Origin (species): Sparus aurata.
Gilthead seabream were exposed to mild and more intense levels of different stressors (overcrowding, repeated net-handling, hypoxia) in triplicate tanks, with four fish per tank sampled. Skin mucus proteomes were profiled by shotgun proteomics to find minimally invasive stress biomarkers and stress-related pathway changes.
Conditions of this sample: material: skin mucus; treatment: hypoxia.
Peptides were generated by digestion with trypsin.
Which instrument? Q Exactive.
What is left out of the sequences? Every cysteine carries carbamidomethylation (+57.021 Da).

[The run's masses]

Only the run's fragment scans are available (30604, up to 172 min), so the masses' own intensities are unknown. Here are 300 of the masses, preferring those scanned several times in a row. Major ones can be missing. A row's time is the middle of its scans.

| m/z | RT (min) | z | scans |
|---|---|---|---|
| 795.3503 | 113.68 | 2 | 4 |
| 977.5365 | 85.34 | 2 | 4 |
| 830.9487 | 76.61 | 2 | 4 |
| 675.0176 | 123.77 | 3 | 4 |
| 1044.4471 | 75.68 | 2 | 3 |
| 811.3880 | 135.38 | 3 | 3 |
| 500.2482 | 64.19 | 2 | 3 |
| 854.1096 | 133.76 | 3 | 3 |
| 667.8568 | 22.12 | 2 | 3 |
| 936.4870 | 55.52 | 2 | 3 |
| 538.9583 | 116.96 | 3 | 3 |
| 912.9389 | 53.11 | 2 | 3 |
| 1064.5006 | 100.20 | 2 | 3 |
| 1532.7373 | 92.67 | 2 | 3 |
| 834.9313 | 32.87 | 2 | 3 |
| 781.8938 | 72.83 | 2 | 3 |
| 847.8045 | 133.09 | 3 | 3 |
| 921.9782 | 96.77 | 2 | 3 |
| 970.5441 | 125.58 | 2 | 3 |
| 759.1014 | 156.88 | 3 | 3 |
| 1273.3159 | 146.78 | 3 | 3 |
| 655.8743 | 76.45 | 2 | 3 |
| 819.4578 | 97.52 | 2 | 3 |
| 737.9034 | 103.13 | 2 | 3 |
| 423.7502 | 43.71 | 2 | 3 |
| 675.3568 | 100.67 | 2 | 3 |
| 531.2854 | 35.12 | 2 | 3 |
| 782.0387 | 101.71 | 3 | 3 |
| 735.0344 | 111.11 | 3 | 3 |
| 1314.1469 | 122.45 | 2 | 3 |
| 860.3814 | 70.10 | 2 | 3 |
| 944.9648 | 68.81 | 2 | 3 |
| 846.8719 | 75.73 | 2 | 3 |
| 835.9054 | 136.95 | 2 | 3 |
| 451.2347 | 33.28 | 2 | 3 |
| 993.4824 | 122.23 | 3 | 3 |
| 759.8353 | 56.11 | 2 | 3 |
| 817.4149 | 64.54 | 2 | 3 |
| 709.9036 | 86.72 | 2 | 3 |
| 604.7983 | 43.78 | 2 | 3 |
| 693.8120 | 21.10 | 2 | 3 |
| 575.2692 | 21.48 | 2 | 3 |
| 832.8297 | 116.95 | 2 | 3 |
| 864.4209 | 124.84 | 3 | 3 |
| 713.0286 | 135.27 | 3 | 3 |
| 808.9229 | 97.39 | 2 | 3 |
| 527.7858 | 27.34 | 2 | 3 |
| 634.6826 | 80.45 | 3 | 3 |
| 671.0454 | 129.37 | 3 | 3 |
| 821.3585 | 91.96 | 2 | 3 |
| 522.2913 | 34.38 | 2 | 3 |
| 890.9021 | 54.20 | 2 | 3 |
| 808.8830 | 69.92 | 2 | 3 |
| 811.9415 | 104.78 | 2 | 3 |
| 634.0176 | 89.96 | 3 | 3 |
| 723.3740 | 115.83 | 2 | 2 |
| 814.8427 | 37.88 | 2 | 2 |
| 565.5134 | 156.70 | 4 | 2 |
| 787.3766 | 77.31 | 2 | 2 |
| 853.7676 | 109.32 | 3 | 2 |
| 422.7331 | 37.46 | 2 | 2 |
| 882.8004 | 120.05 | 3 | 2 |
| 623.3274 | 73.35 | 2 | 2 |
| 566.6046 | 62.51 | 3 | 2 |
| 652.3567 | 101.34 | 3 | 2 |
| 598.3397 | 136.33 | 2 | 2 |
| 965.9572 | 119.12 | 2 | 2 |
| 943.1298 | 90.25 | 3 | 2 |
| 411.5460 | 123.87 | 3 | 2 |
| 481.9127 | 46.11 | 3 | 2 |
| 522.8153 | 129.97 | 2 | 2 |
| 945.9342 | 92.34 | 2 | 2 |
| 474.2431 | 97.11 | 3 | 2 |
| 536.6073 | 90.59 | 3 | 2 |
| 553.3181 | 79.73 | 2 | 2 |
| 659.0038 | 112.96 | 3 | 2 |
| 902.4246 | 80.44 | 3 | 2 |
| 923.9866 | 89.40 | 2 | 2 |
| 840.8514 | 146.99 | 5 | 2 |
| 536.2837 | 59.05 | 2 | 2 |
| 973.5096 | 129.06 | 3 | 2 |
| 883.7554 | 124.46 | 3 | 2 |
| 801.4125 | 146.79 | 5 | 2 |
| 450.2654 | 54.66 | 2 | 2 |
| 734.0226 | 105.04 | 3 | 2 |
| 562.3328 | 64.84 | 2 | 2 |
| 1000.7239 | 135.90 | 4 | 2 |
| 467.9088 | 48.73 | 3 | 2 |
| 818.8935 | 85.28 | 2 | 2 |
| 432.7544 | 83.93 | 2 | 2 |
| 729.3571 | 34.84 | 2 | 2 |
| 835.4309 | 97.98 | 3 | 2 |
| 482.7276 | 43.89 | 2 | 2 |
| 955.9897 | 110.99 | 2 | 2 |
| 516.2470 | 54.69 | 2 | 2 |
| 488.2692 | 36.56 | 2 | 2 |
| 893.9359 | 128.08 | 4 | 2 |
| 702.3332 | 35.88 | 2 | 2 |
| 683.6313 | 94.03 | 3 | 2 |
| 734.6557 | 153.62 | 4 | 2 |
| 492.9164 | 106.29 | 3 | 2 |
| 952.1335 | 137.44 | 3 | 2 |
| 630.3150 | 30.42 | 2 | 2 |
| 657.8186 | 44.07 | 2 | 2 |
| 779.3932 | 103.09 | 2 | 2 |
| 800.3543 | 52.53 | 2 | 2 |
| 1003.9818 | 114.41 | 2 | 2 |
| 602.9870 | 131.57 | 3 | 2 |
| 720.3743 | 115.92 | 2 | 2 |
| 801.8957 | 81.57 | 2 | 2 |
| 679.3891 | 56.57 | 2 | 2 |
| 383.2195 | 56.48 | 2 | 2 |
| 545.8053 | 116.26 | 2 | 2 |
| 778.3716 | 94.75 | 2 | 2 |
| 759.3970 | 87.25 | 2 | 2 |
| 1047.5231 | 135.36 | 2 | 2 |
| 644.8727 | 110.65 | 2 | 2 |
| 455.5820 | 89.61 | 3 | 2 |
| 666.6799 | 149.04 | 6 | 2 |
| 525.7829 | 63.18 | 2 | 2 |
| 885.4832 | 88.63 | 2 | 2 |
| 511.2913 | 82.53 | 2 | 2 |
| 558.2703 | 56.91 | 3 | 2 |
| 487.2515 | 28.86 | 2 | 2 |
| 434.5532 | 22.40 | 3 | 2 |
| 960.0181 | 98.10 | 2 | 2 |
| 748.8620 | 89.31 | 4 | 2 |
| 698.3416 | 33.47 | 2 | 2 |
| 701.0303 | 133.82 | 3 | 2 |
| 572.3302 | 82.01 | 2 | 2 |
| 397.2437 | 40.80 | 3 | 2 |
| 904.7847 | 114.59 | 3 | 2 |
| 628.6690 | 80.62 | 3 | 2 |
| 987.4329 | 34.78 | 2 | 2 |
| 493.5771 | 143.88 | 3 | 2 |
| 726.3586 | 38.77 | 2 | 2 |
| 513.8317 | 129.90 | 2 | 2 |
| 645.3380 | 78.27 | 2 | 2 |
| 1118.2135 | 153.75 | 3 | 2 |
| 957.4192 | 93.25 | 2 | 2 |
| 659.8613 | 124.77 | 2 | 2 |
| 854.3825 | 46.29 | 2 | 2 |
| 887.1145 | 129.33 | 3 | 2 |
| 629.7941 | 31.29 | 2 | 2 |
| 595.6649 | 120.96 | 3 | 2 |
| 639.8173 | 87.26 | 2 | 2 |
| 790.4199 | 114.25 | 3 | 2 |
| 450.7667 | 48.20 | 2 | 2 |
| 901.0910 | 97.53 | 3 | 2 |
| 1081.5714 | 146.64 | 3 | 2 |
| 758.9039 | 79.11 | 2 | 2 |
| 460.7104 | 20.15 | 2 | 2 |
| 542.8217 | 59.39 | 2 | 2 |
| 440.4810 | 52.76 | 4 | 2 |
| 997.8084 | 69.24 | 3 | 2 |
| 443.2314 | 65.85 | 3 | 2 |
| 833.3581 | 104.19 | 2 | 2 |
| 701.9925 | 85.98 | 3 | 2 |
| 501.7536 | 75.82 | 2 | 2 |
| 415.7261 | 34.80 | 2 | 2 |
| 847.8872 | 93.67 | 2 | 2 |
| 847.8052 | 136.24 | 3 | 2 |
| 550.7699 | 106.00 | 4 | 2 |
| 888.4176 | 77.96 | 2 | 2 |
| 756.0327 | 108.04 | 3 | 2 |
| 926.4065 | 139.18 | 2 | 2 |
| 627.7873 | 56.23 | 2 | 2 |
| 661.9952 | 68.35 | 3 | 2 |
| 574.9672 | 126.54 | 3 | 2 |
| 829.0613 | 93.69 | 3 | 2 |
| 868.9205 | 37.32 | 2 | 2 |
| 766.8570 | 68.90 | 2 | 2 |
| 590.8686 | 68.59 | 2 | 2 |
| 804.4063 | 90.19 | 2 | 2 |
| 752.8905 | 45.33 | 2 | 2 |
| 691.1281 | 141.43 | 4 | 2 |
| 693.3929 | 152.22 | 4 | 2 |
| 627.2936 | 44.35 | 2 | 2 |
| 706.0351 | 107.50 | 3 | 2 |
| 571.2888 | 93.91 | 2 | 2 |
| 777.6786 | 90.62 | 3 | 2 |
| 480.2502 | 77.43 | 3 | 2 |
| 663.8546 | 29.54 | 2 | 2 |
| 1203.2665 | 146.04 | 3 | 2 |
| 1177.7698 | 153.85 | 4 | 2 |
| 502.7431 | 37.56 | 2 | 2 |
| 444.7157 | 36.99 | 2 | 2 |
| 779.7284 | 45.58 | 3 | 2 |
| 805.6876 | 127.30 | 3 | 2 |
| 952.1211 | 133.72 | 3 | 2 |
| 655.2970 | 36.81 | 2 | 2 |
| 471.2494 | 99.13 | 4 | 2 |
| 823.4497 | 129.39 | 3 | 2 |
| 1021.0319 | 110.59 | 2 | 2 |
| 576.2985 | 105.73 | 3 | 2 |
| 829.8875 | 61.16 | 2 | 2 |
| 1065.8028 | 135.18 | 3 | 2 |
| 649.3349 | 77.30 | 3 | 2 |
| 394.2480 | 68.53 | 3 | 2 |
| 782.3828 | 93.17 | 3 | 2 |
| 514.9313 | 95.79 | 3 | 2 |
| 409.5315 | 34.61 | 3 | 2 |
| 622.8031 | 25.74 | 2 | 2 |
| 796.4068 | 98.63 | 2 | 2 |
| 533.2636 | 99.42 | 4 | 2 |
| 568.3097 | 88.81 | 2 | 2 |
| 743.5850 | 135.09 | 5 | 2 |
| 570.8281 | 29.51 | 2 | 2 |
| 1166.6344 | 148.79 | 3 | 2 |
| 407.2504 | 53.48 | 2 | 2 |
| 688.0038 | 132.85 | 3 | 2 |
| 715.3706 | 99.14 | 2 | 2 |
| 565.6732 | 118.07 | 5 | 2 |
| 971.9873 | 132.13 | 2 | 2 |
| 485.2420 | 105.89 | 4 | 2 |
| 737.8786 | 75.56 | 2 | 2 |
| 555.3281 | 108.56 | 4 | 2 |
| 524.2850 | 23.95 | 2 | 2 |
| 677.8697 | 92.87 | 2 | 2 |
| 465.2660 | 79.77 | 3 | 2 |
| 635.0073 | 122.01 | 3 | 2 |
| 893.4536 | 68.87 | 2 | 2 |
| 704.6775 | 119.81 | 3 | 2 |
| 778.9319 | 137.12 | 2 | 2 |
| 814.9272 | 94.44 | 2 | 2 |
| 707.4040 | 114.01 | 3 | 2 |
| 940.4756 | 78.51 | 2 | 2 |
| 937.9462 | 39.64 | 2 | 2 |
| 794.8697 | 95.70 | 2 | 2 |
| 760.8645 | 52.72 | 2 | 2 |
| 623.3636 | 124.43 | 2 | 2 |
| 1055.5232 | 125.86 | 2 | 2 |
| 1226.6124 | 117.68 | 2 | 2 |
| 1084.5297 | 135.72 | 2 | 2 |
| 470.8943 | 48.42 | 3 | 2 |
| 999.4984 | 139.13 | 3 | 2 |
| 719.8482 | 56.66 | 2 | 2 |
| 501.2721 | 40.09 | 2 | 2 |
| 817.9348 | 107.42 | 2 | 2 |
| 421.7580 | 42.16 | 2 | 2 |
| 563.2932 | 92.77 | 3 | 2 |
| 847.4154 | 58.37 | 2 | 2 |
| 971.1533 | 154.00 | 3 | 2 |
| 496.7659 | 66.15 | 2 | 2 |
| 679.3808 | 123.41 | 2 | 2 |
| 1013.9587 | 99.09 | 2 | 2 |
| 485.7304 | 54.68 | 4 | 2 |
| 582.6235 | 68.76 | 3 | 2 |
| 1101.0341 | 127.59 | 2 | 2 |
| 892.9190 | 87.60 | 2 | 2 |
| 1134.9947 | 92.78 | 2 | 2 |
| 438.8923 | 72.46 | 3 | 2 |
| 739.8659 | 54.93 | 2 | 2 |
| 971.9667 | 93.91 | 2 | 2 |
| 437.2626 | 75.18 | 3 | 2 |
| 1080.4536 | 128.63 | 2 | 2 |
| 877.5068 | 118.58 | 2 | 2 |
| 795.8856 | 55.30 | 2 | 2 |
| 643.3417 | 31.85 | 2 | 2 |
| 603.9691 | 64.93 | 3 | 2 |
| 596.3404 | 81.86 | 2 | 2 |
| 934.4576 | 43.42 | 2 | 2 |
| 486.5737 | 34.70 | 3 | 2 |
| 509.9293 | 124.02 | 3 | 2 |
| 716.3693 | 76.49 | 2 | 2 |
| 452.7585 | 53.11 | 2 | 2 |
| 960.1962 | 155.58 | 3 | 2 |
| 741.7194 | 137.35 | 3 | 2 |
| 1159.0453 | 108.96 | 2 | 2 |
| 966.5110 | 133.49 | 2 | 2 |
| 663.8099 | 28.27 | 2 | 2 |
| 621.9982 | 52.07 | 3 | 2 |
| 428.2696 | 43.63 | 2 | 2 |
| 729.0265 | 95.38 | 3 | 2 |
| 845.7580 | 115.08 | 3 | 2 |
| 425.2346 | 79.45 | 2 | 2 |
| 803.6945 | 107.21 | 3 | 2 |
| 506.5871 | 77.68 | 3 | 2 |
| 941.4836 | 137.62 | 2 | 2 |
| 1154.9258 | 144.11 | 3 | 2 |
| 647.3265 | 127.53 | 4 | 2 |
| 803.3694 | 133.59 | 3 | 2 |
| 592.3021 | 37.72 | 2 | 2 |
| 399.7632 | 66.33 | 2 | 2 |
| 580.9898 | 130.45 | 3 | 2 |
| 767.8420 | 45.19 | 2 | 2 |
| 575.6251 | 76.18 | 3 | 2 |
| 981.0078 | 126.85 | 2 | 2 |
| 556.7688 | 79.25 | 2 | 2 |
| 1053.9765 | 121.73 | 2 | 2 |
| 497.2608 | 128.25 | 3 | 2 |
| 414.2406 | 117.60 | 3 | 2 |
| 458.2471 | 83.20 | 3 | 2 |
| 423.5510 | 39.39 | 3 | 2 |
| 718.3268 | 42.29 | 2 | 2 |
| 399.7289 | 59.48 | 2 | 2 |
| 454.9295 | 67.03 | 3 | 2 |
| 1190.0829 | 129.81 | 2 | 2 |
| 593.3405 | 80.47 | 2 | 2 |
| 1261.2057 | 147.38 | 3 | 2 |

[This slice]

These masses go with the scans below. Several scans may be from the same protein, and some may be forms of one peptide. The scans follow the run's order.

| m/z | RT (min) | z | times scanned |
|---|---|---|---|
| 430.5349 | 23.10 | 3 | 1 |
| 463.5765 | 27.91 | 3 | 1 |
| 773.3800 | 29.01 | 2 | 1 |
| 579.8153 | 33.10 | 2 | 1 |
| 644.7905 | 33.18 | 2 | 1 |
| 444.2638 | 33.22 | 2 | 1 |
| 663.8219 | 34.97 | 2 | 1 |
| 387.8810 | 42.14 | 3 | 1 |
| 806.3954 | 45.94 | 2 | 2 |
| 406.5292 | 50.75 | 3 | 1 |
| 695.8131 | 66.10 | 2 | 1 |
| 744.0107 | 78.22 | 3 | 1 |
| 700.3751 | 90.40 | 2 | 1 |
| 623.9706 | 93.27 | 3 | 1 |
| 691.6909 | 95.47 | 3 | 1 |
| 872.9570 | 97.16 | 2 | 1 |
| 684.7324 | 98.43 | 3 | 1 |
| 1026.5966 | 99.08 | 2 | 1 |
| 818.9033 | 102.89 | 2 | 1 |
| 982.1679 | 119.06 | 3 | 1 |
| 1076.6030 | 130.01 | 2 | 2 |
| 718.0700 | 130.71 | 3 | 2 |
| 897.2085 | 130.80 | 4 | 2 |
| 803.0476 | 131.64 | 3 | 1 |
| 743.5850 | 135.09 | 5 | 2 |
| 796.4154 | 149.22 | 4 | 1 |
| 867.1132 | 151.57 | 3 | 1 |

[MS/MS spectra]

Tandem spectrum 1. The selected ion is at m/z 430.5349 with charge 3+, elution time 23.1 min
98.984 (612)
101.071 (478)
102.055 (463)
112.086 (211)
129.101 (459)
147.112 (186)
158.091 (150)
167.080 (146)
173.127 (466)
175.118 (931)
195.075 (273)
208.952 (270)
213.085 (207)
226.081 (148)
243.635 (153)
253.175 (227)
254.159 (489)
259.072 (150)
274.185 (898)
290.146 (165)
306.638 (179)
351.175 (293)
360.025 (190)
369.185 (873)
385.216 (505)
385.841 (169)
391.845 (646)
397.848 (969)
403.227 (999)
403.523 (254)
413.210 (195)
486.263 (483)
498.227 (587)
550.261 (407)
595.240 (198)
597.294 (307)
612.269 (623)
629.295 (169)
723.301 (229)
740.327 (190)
Peak identities:
y6 612.269
y6^2+ 306.638
y7 +Q 740.327
b4 550.261
y6-17 595.240
y7-17 723.301
immonium Q 101.071
immonium E 102.055
immonium R-17 112.086
What it could be:
  RTYEQHNGLDG	very weak, 30%
Source protein: Metastasis associated 1 (MTA1, A0A671Z0G3), if the peptide is right

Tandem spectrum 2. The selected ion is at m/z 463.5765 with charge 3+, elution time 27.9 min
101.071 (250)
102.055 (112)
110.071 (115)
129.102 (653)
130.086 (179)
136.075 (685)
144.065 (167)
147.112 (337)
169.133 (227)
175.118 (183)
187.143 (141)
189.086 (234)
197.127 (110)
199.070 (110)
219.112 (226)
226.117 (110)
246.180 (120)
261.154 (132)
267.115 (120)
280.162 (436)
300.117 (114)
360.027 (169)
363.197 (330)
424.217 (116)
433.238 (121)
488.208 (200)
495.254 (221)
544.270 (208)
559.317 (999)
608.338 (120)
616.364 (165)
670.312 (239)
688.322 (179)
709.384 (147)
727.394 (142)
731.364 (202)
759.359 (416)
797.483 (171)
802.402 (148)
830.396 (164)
Peak identities:
y1 +R 175.118
y3 +ST 363.197
y5 +PV 559.317
y5^2+ 280.162
b4 488.208
b6 +LS 688.322
b7 +A 759.359
b8 +A 830.396
b6-18 670.312
a7 731.364
a8 802.402
immonium E 102.055
What it could be:
  SREDLSAAPVSTR	very strong, 99%
Source protein: Tight junction protein 2a (zona occludens 2) (TJP2, A0A671XIC6)

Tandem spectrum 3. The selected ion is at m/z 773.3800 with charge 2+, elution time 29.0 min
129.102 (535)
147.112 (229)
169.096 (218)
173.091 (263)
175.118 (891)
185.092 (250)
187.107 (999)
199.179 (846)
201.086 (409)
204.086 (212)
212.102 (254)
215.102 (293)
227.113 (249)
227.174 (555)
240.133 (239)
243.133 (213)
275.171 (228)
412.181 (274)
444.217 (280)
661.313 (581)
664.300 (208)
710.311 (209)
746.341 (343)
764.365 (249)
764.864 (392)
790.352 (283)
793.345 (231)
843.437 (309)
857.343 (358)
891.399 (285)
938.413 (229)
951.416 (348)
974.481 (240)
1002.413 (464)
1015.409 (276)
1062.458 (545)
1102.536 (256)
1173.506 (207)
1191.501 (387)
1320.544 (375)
Peak identities:
y1 +R 175.118
y8 843.437
y9 +M 974.481
y10 +Q 1102.536
b4 444.217
b2-17 227.113
p-18^2+ 764.365
p-17^2+ 764.864
What it could be:
  SRAEQMANVQNAAR	strong, 90%
Source protein: Tight junction protein 2a (zona occludens 2) (TJP2, A0A671XIC6)
Probable second peptide in the scan: LLEEGNTEGAEEQK [z=2] - y1 147.112, b2 227.174, y2 275.171, y6 661.313, y7 790.352, y8 891.399, y10 1062.458, y11 1191.501, y12 1320.544

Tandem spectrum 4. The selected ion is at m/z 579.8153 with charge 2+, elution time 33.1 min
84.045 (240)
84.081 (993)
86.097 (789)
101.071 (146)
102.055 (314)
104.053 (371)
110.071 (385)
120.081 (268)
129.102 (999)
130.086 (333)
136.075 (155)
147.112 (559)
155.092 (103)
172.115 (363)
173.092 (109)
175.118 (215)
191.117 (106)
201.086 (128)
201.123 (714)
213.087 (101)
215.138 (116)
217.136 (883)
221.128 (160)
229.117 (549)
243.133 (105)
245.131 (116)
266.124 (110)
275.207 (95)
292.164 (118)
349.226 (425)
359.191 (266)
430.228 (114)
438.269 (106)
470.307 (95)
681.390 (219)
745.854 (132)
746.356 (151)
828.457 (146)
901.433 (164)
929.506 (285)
Peak identities:
y1 +K 147.112
y2 +K 275.207
y3 +Y 438.269
y6 +SGV 681.390
y7 +F 828.457
y8 +T 929.506
b2 +VE 229.117
y1-18 129.102
y1-17 130.086
a2 201.123
immonium E-18 84.045
immonium K-17 84.081
immonium E 102.055
immonium F 120.081
immonium Y 136.075
What it could be:
  VETFSGVYKK isolated at M+1	strong, 90%
Source protein: 40S ribosomal protein S7 (RPS7, A0A671X346)

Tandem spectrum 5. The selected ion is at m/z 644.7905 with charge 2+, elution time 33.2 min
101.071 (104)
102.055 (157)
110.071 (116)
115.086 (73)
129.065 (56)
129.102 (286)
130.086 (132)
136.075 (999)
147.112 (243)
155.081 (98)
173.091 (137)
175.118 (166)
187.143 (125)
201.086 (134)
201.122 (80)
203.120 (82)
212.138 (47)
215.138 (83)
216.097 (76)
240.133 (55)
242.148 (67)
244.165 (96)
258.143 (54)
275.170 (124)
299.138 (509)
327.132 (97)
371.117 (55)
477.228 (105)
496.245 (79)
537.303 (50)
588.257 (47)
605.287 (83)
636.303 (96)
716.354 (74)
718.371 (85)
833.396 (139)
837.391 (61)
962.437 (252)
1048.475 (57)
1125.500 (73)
Peak identities:
y1 +K 147.112
y3 +GA 275.170
y5 +SD 477.228
y6 +Q 605.287
y7 +I 718.371
y8 +D 833.396
y9 +E 962.437
y10 +Y 1125.500
b2 +YY 327.132
y1-18 129.102
y1-17 130.086
y2-17 201.122
y3-17 258.143
y6-17 588.257
a2 299.138
GA internal 129.065
QS internal 216.097
IQ internal 242.148
immonium Q 101.071
immonium E 102.055
immonium Y 136.075
What it could be:
  YYEDIQSDGAK	very strong, 99%
Source protein: Alpha-mannosidase 2C1 (man2c1, A0A671UPM0)

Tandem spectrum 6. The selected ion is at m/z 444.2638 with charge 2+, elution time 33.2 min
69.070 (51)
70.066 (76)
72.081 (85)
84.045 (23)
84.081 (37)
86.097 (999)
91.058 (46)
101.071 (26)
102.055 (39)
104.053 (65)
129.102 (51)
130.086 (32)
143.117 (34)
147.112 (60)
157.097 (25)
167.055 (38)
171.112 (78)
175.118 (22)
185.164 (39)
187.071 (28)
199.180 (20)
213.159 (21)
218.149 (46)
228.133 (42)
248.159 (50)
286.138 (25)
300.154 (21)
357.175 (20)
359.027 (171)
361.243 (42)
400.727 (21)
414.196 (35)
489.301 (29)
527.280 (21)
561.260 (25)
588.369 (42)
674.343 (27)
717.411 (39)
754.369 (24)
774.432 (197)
Peak identities:
y1 +K 147.112
y2 +T 248.159
y3 +I 361.243
y4 +Q 489.301
y5 +V 588.369
y6 +E 717.411
y7 +G 774.432
b2 +IG 171.112
b3 +E 300.154
b5 +VQ 527.280
y1-18 129.102
y1-17 130.086
a2 143.117
GE internal 187.071
VQ internal 228.133
GEV internal 286.138
EVQ internal 357.175
GEVQ internal 414.196
immonium V 72.081
immonium E-18 84.045
immonium K-17 84.081
immonium L/I 86.097
immonium Q 101.071
immonium E 102.055
What it could be:
  IGEVQITK	very strong, 99%
Source protein: 60 kDa heat shock protein, mitochondrial (HSPD1, A0A671YK64)

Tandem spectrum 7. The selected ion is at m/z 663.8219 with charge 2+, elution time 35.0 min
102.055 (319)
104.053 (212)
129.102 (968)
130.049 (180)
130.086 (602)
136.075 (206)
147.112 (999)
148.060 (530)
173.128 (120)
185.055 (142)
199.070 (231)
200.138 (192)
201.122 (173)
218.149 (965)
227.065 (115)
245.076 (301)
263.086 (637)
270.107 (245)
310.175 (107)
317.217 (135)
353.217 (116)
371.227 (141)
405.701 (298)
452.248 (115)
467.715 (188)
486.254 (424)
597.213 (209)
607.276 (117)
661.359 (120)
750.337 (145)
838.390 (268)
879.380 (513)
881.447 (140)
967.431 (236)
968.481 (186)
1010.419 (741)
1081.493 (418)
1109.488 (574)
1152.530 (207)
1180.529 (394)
Peak identities:
y1 +K 147.112
y2 +A 218.149
y3 +V 317.217
y10^2+ 607.276
b2 +LS 201.122
b6 750.337
b7 +E 879.380
b8 +M 1010.419
b9 +V 1109.488
b10 +A 1180.529
y1-18 129.102
y1-17 130.086
y2-18 200.138
a2 173.128
a9 1081.493
a10 1152.530
DE-18 internal 227.065
DE internal 245.076
immonium E 102.055
immonium M 104.053
immonium Y 136.075
What it could be:
  LSYDRDEMVAK	very strong, 98%
Source protein: Transaldolase (TALDO1, A0A671TRA6)

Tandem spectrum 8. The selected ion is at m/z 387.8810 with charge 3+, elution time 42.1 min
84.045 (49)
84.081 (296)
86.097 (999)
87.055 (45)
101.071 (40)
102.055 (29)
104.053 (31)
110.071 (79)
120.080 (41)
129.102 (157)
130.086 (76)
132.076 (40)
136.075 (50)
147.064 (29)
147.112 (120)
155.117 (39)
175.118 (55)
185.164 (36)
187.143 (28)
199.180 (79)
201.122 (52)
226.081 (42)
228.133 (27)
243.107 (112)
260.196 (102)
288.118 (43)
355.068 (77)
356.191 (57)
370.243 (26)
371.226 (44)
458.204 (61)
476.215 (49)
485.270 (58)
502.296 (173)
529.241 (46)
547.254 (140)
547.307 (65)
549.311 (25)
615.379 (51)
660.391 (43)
Peak identities:
y1 +K 147.112
y2 +L 260.196
y4 +NQ 502.296
y5 +L 615.379
b4 476.215
b5 +A 547.254
y1-18 129.102
y1-17 130.086
y3-18 370.243
y3-17 371.226
y4-17 485.270
b4-18 458.204
b5-18 529.241
LN internal 228.133
NQ internal 243.107
ESA internal 288.118
LNQ internal 356.191
immonium E-18 84.045
immonium K-17 84.081
immonium L/I 86.097
immonium N 87.055
immonium Q 101.071
immonium E 102.055
immonium M 104.053
What it could be:
  KMESALNQLK	very strong, 99%
Source protein: Transaldolase (TALDO1, A0A671TRA6)

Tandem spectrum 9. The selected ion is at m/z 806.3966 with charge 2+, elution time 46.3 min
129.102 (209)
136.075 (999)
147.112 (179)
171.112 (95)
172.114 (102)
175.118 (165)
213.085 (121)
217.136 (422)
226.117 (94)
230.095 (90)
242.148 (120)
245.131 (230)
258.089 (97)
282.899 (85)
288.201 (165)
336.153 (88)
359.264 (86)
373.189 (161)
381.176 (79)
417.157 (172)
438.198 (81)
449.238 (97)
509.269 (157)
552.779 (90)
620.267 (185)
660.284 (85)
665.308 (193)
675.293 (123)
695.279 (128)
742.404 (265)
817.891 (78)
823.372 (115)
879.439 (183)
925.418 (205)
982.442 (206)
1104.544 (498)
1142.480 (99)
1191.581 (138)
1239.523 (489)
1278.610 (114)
Peak identities:
y1 +K 147.112
y6 665.308
y8 +TL 879.439
y10 +PQ 1104.544
y10^2+ 552.779
y11 +S 1191.581
y12 +S 1278.610
b2 +IG 171.112
y1-18 129.102
immonium Y 136.075
What it could be:
  IGYSSPQTLSDQSTK	very strong, 99%
Source protein: long-chain-fatty-acid--CoA ligase (ACSL4, A0A671YZB9)

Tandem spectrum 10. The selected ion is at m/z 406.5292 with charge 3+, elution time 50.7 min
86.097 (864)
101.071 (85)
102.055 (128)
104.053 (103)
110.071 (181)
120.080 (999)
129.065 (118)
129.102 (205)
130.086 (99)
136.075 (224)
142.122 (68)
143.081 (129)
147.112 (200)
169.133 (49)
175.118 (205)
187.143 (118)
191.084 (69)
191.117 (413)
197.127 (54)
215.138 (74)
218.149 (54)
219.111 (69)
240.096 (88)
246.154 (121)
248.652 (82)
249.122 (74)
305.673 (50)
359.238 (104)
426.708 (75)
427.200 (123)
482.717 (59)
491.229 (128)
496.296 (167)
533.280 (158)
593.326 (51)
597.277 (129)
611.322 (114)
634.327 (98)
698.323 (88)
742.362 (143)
Peak identities:
y1 +R 175.118
y2 +A 246.154
y3 +L 359.238
y4 +H 496.296
y4^2+ 248.652
y5 +D 611.322
y6 +M 742.362
b2 +AF 219.111
y7-18^2+ 426.708
y7-17^2+ 427.200
y8-18^2+ 491.229
a2 191.117
immonium L/I 86.097
immonium Q 101.071
immonium E 102.055
immonium M 104.053
immonium H 110.071
immonium F 120.080
What it could be:
  AFEQMDHLAR	very strong, 99%
Source protein: Tight junction protein 2a (zona occludens 2) (TJP2, A0A671XIC6)

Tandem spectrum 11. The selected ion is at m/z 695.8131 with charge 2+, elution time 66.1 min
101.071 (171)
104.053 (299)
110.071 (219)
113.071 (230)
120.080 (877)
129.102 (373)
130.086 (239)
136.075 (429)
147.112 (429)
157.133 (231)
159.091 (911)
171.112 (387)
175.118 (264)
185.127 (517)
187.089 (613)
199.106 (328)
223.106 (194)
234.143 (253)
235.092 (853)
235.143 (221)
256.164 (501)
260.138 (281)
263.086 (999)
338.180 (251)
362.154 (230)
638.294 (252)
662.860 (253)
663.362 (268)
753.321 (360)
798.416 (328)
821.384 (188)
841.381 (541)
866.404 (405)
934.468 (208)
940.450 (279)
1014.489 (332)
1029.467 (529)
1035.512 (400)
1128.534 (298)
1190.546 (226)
Peak identities:
y1 +K 147.112
y2 +S 234.143
y8 866.404
y9 +Y 1029.467
y10 +V 1128.534
b2 +MM 263.086
b3 +V 362.154
b5 +YL 638.294
b6 +D 753.321
y1-18 129.102
y1-17 130.086
a2 235.092
immonium M 104.053
immonium Y 136.075
What it could be:
  MMVYLDSSTESK	very strong, 99%
Source protein: N-alpha-acetyltransferase 15, NatA auxiliary subunit (NAA15, A0A671YSV6)

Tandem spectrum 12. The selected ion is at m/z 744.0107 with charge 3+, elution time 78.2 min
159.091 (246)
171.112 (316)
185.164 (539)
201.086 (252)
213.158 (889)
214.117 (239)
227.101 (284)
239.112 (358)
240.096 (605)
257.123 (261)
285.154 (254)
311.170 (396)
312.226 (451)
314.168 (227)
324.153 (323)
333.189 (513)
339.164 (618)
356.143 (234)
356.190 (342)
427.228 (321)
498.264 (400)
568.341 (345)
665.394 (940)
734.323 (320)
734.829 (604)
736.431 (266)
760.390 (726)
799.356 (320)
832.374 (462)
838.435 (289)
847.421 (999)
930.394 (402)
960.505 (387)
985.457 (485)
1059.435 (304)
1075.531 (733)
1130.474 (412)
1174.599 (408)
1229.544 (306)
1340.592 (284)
Peak identities:
b2 +VA 171.112
What it could be:
  VAESNSGSYTCLFHNTVTSR	weak, 50%
Source protein: Ig-like domain-containing protein (ceacam1, A0A671W9X8), if the peptide is right

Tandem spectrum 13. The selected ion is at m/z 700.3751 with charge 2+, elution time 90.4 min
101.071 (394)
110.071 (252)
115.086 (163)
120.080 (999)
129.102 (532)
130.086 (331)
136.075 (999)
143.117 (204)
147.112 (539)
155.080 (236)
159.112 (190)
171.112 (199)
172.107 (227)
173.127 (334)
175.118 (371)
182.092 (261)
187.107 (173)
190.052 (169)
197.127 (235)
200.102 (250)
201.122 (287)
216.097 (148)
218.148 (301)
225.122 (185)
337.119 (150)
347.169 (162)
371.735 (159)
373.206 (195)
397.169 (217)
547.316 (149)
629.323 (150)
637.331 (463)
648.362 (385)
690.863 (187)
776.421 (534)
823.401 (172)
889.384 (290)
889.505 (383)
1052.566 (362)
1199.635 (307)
Peak identities:
y1 +R 175.118
y5 547.316
y6 +T 648.362
y7 +Q 776.421
y8 +L 889.505
y9 +Y 1052.566
y10 +F 1199.635
b2 +QA 200.102
b3 +F 347.169
b2-18 182.092
a1 101.071
a2 172.107
p-18^2+ 690.863
GL-28 internal 143.117
GL internal 171.112
TTGL internal 373.206
immonium F 120.080
immonium Y 136.075
What it could be:
  QAFYLQTTGLTR isolated at M+1	very strong, 99%
Source protein: Metastasis associated 1 (MTA1, A0A671Z0G3)

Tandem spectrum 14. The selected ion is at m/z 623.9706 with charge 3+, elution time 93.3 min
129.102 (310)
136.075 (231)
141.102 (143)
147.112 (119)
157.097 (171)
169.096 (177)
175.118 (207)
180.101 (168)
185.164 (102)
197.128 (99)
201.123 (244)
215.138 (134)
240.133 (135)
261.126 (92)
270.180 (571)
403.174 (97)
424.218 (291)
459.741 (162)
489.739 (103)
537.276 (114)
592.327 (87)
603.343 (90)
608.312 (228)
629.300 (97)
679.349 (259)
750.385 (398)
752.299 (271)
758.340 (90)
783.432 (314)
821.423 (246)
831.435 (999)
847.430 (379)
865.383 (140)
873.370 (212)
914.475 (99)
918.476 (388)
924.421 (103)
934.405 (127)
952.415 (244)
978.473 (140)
Peak identities:
y1 +R 175.118
y4 +NFT 537.276
y5 +A 608.312
y6 +A 679.349
y7 +A 750.385
y8 +A 821.423
y9 +P 918.476
y9^2+ 459.741
b3 +MRN[Deamidated] 403.174
b6 +GYE 752.299
b7 +L 865.383
b8 +S 952.415
b8-18 934.405
a8 924.421
PAA internal 240.133
immonium Y 136.075
What it could be:
  MRN[Deamidated]GYELSPAAAANFTR	strong, 95%
Source protein: Proteasome subunit beta (PSMB2, A0A671UXK8)

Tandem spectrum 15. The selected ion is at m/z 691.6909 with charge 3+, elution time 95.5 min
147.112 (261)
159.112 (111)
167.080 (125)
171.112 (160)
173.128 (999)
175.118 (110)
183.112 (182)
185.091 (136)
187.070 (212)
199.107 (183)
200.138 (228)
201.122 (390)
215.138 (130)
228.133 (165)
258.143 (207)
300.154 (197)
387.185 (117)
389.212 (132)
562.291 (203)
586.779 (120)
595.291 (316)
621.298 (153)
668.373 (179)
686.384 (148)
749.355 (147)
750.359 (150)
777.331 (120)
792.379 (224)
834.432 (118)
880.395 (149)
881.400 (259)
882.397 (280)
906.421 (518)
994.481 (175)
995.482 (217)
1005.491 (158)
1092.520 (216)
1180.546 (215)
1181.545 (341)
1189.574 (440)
Peak identities:
y1 +R 175.118
y5 562.291
y7 +TE 792.379
y8 +N 906.421
y9 +V 1005.491
y10 +S 1092.520
y11 +P 1189.574
y11^2+ 595.291
b2 +QV 228.133
b6 686.384
y11-17^2+ 586.779
b6-18 668.373
a2 200.138
What it could be:
  QVFTPLPTPSVNTENSVSR	very strong, 99%
Source protein: Desmoglein-2-like (LOC115592030, A0A671UTI0)

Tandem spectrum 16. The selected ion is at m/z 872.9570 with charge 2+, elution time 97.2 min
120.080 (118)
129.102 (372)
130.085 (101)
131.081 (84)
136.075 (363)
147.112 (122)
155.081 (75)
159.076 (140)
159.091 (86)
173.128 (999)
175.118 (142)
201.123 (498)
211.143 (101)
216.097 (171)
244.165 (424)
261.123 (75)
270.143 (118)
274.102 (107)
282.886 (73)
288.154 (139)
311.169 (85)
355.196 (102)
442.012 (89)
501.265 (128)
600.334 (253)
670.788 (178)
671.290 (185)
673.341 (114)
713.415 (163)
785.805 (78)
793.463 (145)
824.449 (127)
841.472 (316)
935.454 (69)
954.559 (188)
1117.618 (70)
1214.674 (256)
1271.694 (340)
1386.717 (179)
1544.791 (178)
Peak identities:
y1 +K 147.112
y2 +P 244.165
y4 +EQ 501.265
y5 +V 600.334
y6 +I 713.415
y7 +Q 841.472
y8 +L 954.559
y9 +Y 1117.618
y10 +P 1214.674
y11 +G 1271.694
y12 +D 1386.717
y14 +SA 1544.791
b2 +TV 201.123
b3 +S 288.154
y1-18 129.102
y1-17 130.085
y3-17 355.196
y7-17 824.449
b3-18 270.143
a2 173.128
SA-28 internal 131.081
GP internal 155.081
SA internal 159.076
PY internal 261.123
SAD internal 274.102
immonium Y 136.075
What it could be:
  TVSADGPYLQIVEQPK	very strong, 99%
Source protein: Nuclear factor kappa B subunit 1 (NFKB1, A0A671UFB7)

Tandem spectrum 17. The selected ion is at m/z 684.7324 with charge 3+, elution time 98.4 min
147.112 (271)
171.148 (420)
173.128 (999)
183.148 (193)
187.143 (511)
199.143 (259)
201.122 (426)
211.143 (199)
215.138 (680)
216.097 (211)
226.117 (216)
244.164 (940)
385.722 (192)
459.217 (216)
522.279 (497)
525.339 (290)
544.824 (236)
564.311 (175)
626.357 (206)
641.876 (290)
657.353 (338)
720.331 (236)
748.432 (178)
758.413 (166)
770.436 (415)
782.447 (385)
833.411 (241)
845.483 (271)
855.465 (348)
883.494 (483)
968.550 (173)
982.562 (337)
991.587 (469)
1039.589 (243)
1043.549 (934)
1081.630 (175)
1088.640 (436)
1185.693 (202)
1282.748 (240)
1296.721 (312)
Peak identities:
y1 +K 147.112
y2 +P 244.164
y5 +PAI 525.339
y9 991.587
y10 +P 1088.640
y10^2+ 544.824
y11 +P 1185.693
y12 +P 1282.748
y12^2+ 641.876
b2 +VV 199.143
b6 657.353
b7 +L 770.436
y18-17^2+ 968.550
a2 171.148
TTQQ internal 459.217
PPQLQ internal 564.311
What it could be:
  VVTTQQLPPPPQLQPAIPK	very strong, 99%
Source protein: Desmoglein-2-like (LOC115592030, A0A671UTI0)

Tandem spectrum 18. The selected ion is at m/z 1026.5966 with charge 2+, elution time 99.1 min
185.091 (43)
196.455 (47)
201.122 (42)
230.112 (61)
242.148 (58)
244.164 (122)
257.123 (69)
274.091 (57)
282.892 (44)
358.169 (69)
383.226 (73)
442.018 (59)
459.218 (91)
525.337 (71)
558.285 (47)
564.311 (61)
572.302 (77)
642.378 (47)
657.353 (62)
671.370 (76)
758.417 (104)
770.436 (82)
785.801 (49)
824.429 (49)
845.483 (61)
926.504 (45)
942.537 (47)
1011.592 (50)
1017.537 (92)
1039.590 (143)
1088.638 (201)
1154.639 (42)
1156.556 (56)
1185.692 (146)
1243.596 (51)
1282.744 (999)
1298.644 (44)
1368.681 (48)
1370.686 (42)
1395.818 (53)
The same neutral mass as scan 17, at another charge. Shared peaks include scan 17's b6, b7, y2, y5, y10, y11 and y12.
Peak identities:
y2 +PK 244.164
y5 +PAI 525.337
y10 1088.638
y11 +P 1185.692
y12 +P 1282.744
y13 +L 1395.818
b6 657.353
b7 +L 770.436
b4-18 383.226
VT internal 201.122
TQ internal 230.112
QL internal 242.148
QQ internal 257.123
TQQ internal 358.169
TTQQ internal 459.218
PPQLQ internal 564.311
What it could be:
  VVTTQQLPPPPQLQPAIPK	strong, 90%
Source protein: Desmoglein-2-like (LOC115592030, A0A671UTI0)

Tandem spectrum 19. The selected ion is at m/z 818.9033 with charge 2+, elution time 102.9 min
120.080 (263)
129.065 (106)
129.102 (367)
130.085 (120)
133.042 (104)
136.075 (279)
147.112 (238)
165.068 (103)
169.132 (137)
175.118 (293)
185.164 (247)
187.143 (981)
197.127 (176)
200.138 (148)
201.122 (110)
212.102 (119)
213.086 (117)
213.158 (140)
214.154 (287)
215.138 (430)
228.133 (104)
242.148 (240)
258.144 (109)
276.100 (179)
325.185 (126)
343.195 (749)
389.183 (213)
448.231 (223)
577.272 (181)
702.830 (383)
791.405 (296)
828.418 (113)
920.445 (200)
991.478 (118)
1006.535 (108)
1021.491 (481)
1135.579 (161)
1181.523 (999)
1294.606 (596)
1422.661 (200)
Peak identities:
y1 +R 175.118
y3 +CL 448.231
y4 +E 577.272
y6 +TL 791.405
y7 +E 920.445
y8 +T 1021.491
y9 +C 1181.523
y10 +I 1294.606
y11 +Q 1422.661
b2 +TI 215.138
b3 +Q 343.195
y11-18^2+ 702.830
b2-18 197.127
b3-18 325.185
a2 187.143
IQ-28 internal 214.154
IQ internal 242.148
immonium C(cam) 133.042
What it could be:
  TIQICTETLECLR	very strong, 99%
Source protein: N-alpha-acetyltransferase 15, NatA auxiliary subunit (NAA15, A0A671YSV6)

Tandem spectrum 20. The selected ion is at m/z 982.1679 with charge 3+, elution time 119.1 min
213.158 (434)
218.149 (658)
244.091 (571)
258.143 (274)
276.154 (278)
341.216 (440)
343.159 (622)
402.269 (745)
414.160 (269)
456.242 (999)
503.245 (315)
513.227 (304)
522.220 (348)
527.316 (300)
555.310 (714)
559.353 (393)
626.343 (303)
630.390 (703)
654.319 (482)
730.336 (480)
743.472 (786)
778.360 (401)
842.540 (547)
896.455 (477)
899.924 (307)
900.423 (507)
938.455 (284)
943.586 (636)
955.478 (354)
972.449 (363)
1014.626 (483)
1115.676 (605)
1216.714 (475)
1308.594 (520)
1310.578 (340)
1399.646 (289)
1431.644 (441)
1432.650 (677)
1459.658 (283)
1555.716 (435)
Peak identities:
y2 +AK 218.149
y4 +AI 402.269
y5 +R[Deamidated] 559.353
y6 +A 630.390
y7 +L 743.472
y8 +V 842.540
y9 +T 943.586
y10 +A 1014.626
y11 +T 1115.676
y12 +T 1216.714
b2 +LV 213.158
b3 +Q 341.216
b4 +D 456.242
b5 +V 555.310
b6 +A 626.343
b9 +NNT 955.478
b9-17 938.455
b12-17 1310.578
a5 527.316
QD internal 244.091
VQD internal 343.159
What it could be:
  LVQDVANNTNEEAGDGTTTATVLAR[Deamidated]AIAK	strong, 90%
Source protein: 60 kDa heat shock protein, mitochondrial (HSPD1, A0A671YK64)

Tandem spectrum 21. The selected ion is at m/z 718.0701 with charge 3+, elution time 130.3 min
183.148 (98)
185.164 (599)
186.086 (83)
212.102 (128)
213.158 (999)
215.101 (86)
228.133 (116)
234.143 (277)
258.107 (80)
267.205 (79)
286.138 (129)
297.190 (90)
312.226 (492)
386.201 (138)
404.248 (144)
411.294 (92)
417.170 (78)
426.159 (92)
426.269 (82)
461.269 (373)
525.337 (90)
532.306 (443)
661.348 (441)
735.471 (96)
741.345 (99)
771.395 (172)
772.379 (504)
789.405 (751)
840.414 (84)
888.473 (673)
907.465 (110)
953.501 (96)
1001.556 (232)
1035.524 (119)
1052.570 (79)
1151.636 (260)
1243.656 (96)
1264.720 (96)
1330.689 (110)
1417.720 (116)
Peak identities:
y2 +SK 234.143
y4 +GL 404.248
y5 +G 461.269
y6 +A 532.306
y7 +E 661.348
y8 +Q 789.405
y9 +V 888.473
y10 +L 1001.556
y13 +GGQ 1243.656
y14 +S 1330.689
y15 +S 1417.720
b2 +VL 213.158
b3 +V 312.226
b4 +V 411.294
b6 +GG 525.337
b8 +PL 735.471
b13 1151.636
b14 +L 1264.720
y8-18 771.395
y8-17 772.379
y8-18^2+ 386.201
a2 185.164
GQ internal 186.086
GGP internal 212.102
VQ internal 228.133
QE internal 258.107
What it could be:
  VLVVGGPLSSGGQLVQEAGGLSK	very strong, 99%
Source protein: Desmoglein-2-like (LOC115592030, A0A671UTI0)

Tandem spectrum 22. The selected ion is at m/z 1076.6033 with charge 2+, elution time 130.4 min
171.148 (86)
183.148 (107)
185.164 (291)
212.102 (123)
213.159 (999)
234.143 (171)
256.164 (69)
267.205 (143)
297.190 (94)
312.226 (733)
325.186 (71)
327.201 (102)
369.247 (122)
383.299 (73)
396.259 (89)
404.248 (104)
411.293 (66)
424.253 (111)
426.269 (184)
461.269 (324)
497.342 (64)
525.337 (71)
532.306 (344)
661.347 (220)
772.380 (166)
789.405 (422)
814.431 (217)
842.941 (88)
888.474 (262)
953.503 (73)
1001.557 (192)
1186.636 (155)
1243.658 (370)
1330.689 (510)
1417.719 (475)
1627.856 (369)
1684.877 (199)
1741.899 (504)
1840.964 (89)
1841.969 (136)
Same neutral mass as scan 21, in a different charge state and at about the same time. The peaks in common include scan 21's y6, y7, y8, y9, y10, y13, y14 and y15.
Peak identities:
y2 +SK 234.143
y4 +GL 404.248
y5 +G 461.269
y6 +A 532.306
y7 +E 661.347
y8 +Q 789.405
y9 +V 888.474
y10 +L 1001.557
y12 +GQ 1186.636
y13 +G 1243.658
y14 +S 1330.689
y15 +S 1417.719
y17 +PL 1627.856
y17^2+ 814.431
y18 +G 1684.877
y18^2+ 842.941
y19 +G 1741.899
y20 +V 1840.964
b2 +VL 213.159
b3 +V 312.226
b4 +V 411.293
b6 +GG 525.337
y8-17 772.380
a2 185.164
a4 383.299
a6 497.342
GGP internal 212.102
VVG internal 256.164
GGPL internal 325.186
LVVG internal 369.247
y20 isotope 1841.969
What it could be:
  VLVVGGPLSSGGQLVQEAGGLSK	very strong, 99%
Source protein: Desmoglein-2-like (LOC115592030, A0A671UTI0)

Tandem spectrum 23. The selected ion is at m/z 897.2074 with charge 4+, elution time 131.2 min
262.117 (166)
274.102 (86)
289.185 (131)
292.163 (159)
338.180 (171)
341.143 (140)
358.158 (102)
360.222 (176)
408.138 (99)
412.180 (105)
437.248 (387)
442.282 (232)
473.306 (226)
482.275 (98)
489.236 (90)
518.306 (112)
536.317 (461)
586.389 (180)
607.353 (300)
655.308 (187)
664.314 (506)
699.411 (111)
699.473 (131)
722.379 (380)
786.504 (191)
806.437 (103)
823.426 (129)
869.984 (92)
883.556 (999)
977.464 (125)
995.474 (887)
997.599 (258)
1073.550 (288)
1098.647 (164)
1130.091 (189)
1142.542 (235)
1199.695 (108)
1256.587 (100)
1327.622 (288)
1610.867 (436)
Peak identities:
y3 +AAK 289.185
y4 +A 360.222
y5 +L 473.306
y6 +I 586.389
y7 +L 699.473
y8 +S 786.504
y9 +P 883.556
y9^2+ 442.282
y10 +N 997.599
y11 +T 1098.647
y12 +T 1199.695
y16 1610.867
y17^2+ +K 869.984
y20^2+ +DEY 1073.550
y21^2+ +I 1130.091
b3 +HTV 338.180
b4 +V 437.248
b5 +V 536.317
b6 +A 607.353
b7 +D 722.379
b8 +T 823.426
b10 +GD 995.474
b11 +F 1142.542
b12 +N 1256.587
b13 +A 1327.622
b13^2+ 664.314
b5-18 518.306
b10-18 977.464
b10-18^2+ 489.236
b13-18^2+ 655.308
FN internal 262.117
DTG internal 274.102
YK internal 292.163
PQD internal 341.143
IDE internal 358.158
DEY internal 408.138
PQDA internal 412.180
What it could be:
  HTVVVADTGDFNAIDEYKPQDATTNPSLILAAAK	very strong, 99%
Source protein: Transaldolase (TALDO1, A0A671TRA6)

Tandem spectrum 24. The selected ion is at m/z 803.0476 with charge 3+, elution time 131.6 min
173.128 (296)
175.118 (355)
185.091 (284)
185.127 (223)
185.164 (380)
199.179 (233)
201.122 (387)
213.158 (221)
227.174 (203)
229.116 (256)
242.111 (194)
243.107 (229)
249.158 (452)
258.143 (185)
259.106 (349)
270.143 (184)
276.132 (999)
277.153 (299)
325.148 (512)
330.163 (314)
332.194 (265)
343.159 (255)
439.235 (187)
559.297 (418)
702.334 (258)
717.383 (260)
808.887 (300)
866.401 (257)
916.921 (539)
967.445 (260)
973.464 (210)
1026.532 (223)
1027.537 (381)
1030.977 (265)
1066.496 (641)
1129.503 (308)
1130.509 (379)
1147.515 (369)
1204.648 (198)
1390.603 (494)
Peak identities:
y6 717.383
y10 1147.515
y12 +NE 1390.603
y14^2+ +LL 808.887
y15^2+ +D 866.401
y16^2+ +T 916.921
y17^2+ +I 973.464
y18^2+ +D 1030.977
b2 +FQ 276.132
y2-18 258.143
y10-18 1129.503
b2-17 259.106
LL-28 internal 199.179
DI-28 internal 201.122
LL internal 227.174
DI internal 229.116
DIT internal 330.163
y10-18 isotope 1130.509
What it could be:
  FQADITDLLNEGEEDGRDLEK	very strong, 99%
Source protein: Metastasis associated 1 (MTA1, A0A671Z0G3)

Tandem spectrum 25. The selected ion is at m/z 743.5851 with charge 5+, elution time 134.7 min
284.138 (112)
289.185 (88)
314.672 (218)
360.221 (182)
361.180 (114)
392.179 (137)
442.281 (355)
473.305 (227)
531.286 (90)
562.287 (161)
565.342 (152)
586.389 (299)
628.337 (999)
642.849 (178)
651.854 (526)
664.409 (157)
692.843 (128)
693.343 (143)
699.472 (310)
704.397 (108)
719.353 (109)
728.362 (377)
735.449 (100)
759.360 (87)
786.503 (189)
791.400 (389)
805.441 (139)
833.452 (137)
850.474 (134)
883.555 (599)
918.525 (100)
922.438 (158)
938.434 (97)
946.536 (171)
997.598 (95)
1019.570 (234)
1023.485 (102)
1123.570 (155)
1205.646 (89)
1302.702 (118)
Against scan 23, this peptide measures about 128.09 Da heavier. The peaks in common include scan 23's y4, y5, y6, y7, y8, y9, y9^2+ and y10. Shifted by that mass: that scan's b4 to 565.342 (b5 here), b5 to 664.409 (b6 here), b6 to 735.449 (b7 here), b7 to 850.474 (b8 here), b10 to 1123.570 (b11 here).
Peak identities:
y3 +AAK 289.185
y4 +A 360.221
y5 +L 473.305
y6 +I 586.389
y7 +L 699.472
y8 +S 786.503
y9 +P 883.555
y9^2+ 442.281
y10 +N 997.598
b5 565.342
b6 +V 664.409
b7 +A 735.449
b8 +D 850.474
b11 +TGD 1123.570
b11^2+ 562.287
b13^2+ +FN 692.843
b14^2+ +A 728.362
b8-17 833.452
b14-18^2+ 719.353
b13^2+ isotope 693.343
What it could be:
  KHTVVVADTGDFNAIDEYKPQDATTNPSLILAAAK	strong, 90%
Source protein: Transaldolase (TALDO1, A0A671TRA6)
Probable second peptide in the scan: DLYANTVLSGGTTM[Oxidation]YPGIADR [z=3] - y3 361.180, b3 392.179, y5 531.286, y6 628.337, y7 791.400, y8 938.434

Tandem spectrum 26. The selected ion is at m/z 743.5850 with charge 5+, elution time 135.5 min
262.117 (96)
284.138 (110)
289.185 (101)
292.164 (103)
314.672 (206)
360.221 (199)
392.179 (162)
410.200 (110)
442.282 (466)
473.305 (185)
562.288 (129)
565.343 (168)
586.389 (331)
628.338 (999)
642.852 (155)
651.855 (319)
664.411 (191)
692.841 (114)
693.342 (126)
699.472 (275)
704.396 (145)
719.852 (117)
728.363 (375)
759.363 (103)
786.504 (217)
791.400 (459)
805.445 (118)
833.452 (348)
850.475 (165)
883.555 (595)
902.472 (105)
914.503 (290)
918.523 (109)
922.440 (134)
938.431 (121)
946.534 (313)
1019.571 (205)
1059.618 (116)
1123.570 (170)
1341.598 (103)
The same precursor as scan 25. Shared peaks include scan 25's y3, y4, y5, y6, y7, y8, y9 and y9^2+.
Peak identities:
y3 +AAK 289.185
y4 +A 360.221
y5 +L 473.305
y6 +I 586.389
y7 +L 699.472
y8 +S 786.504
y9 +P 883.555
y9^2+ 442.282
b5 565.343
b6 +V 664.411
b8 +AD 850.475
b11 +TGD 1123.570
b11^2+ 562.288
b13^2+ +FN 692.841
b14^2+ +A 728.363
b8-17 833.452
b14-17^2+ 719.852
FN internal 262.117
YK internal 292.164
b13^2+ isotope 693.342
What it could be:
  KHTVVVADTGDFNAIDEYKPQDATTNPSLILAAAK	strong, 90%
Source protein: Transaldolase (TALDO1, A0A671TRA6)

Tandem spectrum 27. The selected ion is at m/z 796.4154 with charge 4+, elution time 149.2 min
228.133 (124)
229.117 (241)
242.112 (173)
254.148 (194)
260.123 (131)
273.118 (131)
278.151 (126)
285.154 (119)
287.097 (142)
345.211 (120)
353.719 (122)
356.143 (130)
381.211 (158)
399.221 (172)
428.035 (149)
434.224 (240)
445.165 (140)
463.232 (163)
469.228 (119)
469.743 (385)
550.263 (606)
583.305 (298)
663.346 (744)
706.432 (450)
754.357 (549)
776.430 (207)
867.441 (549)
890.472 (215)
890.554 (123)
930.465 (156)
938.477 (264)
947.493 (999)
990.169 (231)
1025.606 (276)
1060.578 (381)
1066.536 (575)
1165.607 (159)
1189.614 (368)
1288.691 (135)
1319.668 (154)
Peak identities:
y2 +MK 278.151
y4 +NA 463.232
y5 +S 550.263
y6 +I 663.346
y7 +I 776.430
y8 +N 890.472
y9 +G 947.493
y10 +I 1060.578
y11 +E 1189.614
y12 +V 1288.691
b4 399.221
b7 +PEE 754.357
b8 +I 867.441
b9 +A 938.477
b10 +Q 1066.536
b11 +V 1165.607
y9-17 930.465
b4-18 381.211
b13-18 1319.668
QV internal 228.133
VE internal 229.117
SAN internal 273.118
IGN internal 285.154
NGD internal 287.097
PEE internal 356.143
PEEI internal 469.228
What it could be:
  PVTTPEEIAQVATISANGDVEIGNIISNAMK	very strong, 99%
Source protein: 60 kDa heat shock protein, mitochondrial (HSPD1, A0A671YK64)

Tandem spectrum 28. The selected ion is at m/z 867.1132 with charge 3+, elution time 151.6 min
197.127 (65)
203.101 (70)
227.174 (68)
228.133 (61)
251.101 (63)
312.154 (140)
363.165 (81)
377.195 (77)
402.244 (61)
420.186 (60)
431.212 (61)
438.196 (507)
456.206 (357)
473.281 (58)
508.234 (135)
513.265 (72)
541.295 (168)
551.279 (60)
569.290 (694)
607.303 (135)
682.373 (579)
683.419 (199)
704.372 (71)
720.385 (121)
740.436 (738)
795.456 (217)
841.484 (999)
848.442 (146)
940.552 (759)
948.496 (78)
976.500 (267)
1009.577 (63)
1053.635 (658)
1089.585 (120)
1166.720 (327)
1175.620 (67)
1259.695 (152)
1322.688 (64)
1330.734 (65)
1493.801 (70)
Peak identities:
y3 +MAR 377.195
y4 +M 508.234
y5 +V 607.303
y6 +L 720.385
y7 +Q 848.442
y8 +Q 976.500
y9 +I 1089.585
y11 +GL 1259.695
y12 +A 1330.734
y13 +Y 1493.801
b2 +TT 203.101
b4 +LD 431.212
What it could be:
  TTLDYPSTVQYAGLIQQLVMMAR	very strong, 99%
Source protein: Dynein light chain roadblock (DYNLRB1, A0A671W266)

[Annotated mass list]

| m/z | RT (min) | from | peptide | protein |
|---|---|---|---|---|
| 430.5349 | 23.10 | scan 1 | RTYEQHNGLDG (only a guess) | MTA1, if the peptide is right |
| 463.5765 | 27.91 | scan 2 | SREDLSAAPVSTR | TJP2 |
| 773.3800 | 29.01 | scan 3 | SRAEQMANVQNAAR | TJP2 |
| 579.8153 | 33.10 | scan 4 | VETFSGVYKK isolated at M+1 | RPS7 |
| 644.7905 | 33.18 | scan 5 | YYEDIQSDGAK | man2c1 |
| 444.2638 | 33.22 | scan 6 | IGEVQITK | HSPD1 |
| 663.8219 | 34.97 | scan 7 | LSYDRDEMVAK | TALDO1 |
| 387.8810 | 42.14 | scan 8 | KMESALNQLK | TALDO1 |
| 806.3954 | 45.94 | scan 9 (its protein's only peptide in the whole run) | IGYSSPQTLSDQSTK | ACSL4 (rests on one peptide) |
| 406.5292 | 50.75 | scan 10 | AFEQMDHLAR | TJP2 |
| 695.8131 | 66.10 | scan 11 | MMVYLDSSTESK | NAA15 |
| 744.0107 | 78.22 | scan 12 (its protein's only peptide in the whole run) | VAESNSGSYTCLFHNTVTSR (uncertain) | ceacam1, if the peptide is right (rests on one peptide) |
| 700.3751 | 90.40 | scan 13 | QAFYLQTTGLTR isolated at M+1 | MTA1 |
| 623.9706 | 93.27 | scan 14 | MRN[Deamidated]GYELSPAAAANFTR | PSMB2 |
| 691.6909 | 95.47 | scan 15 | QVFTPLPTPSVNTENSVSR | Desmoglein-2-like (A0A671UTI0) |
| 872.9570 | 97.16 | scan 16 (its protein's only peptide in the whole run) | TVSADGPYLQIVEQPK | NFKB1 (rests on one peptide) |
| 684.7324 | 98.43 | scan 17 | VVTTQQLPPPPQLQPAIPK | Desmoglein-2-like (A0A671UTI0) |
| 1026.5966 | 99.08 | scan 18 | VVTTQQLPPPPQLQPAIPK | Desmoglein-2-like (A0A671UTI0) |
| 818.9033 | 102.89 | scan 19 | TIQICTETLECLR | NAA15 |
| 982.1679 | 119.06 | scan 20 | LVQDVANNTNEEAGDGTTTATVLAR[Deamidated]AIAK | HSPD1 |
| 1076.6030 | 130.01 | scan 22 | VLVVGGPLSSGGQLVQEAGGLSK | Desmoglein-2-like (A0A671UTI0) |
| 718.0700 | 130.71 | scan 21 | VLVVGGPLSSGGQLVQEAGGLSK | Desmoglein-2-like (A0A671UTI0) |
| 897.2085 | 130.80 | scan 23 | HTVVVADTGDFNAIDEYKPQDATTNPSLILAAAK | TALDO1 |
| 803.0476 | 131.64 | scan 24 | FQADITDLLNEGEEDGRDLEK | MTA1 |
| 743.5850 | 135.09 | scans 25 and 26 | KHTVVVADTGDFNAIDEYKPQDATTNPSLILAAAK | TALDO1 |
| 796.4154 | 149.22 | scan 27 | PVTTPEEIAQVATISANGDVEIGNIISNAMK | HSPD1 |
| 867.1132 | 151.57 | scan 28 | TTLDYPSTVQYAGLIQQLVMMAR | DYNLRB1 |

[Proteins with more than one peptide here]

- Scans 2, 3 and 10: 3 peptides of Tight junction protein 2a (zona occludens 2) (TJP2, A0A671XIC6). These scans cover residues 791-804, 831-843 and 1204-1213 of its 1307 residues.
- Scans 6, 20 and 27: 3 peptides of 60 kDa heat shock protein, mitochondrial (HSPD1, A0A671YK64). These scans cover residues 97-125, 161-191 and 345-352 of its 579 residues.
- Scans 7, 8, 23, 25 and 26: 4 peptides of Transaldolase (TALDO1, A0A671TRA6). These scans cover residues 11-55 and 112-122 of its 339 residues.
- Scans 11 and 19: 2 peptides of N-alpha-acetyltransferase 15, NatA auxiliary subunit (NAA15, A0A671YSV6). These scans cover residues 808-819 and 835-847 of its 926 residues.
- Scans 13 and 24: 2 peptides of Metastasis associated 1 (MTA1, A0A671Z0G3). These scans cover residues 156-176 and 507-518 of its 667 residues. Scan 1 may belong here too.
- Scans 15, 17, 18, 21 and 22: 3 peptides of Desmoglein-2-like (LOC115592030, A0A671UTI0). These scans cover residues 842-879 and 1062-1084 of its 1135 residues.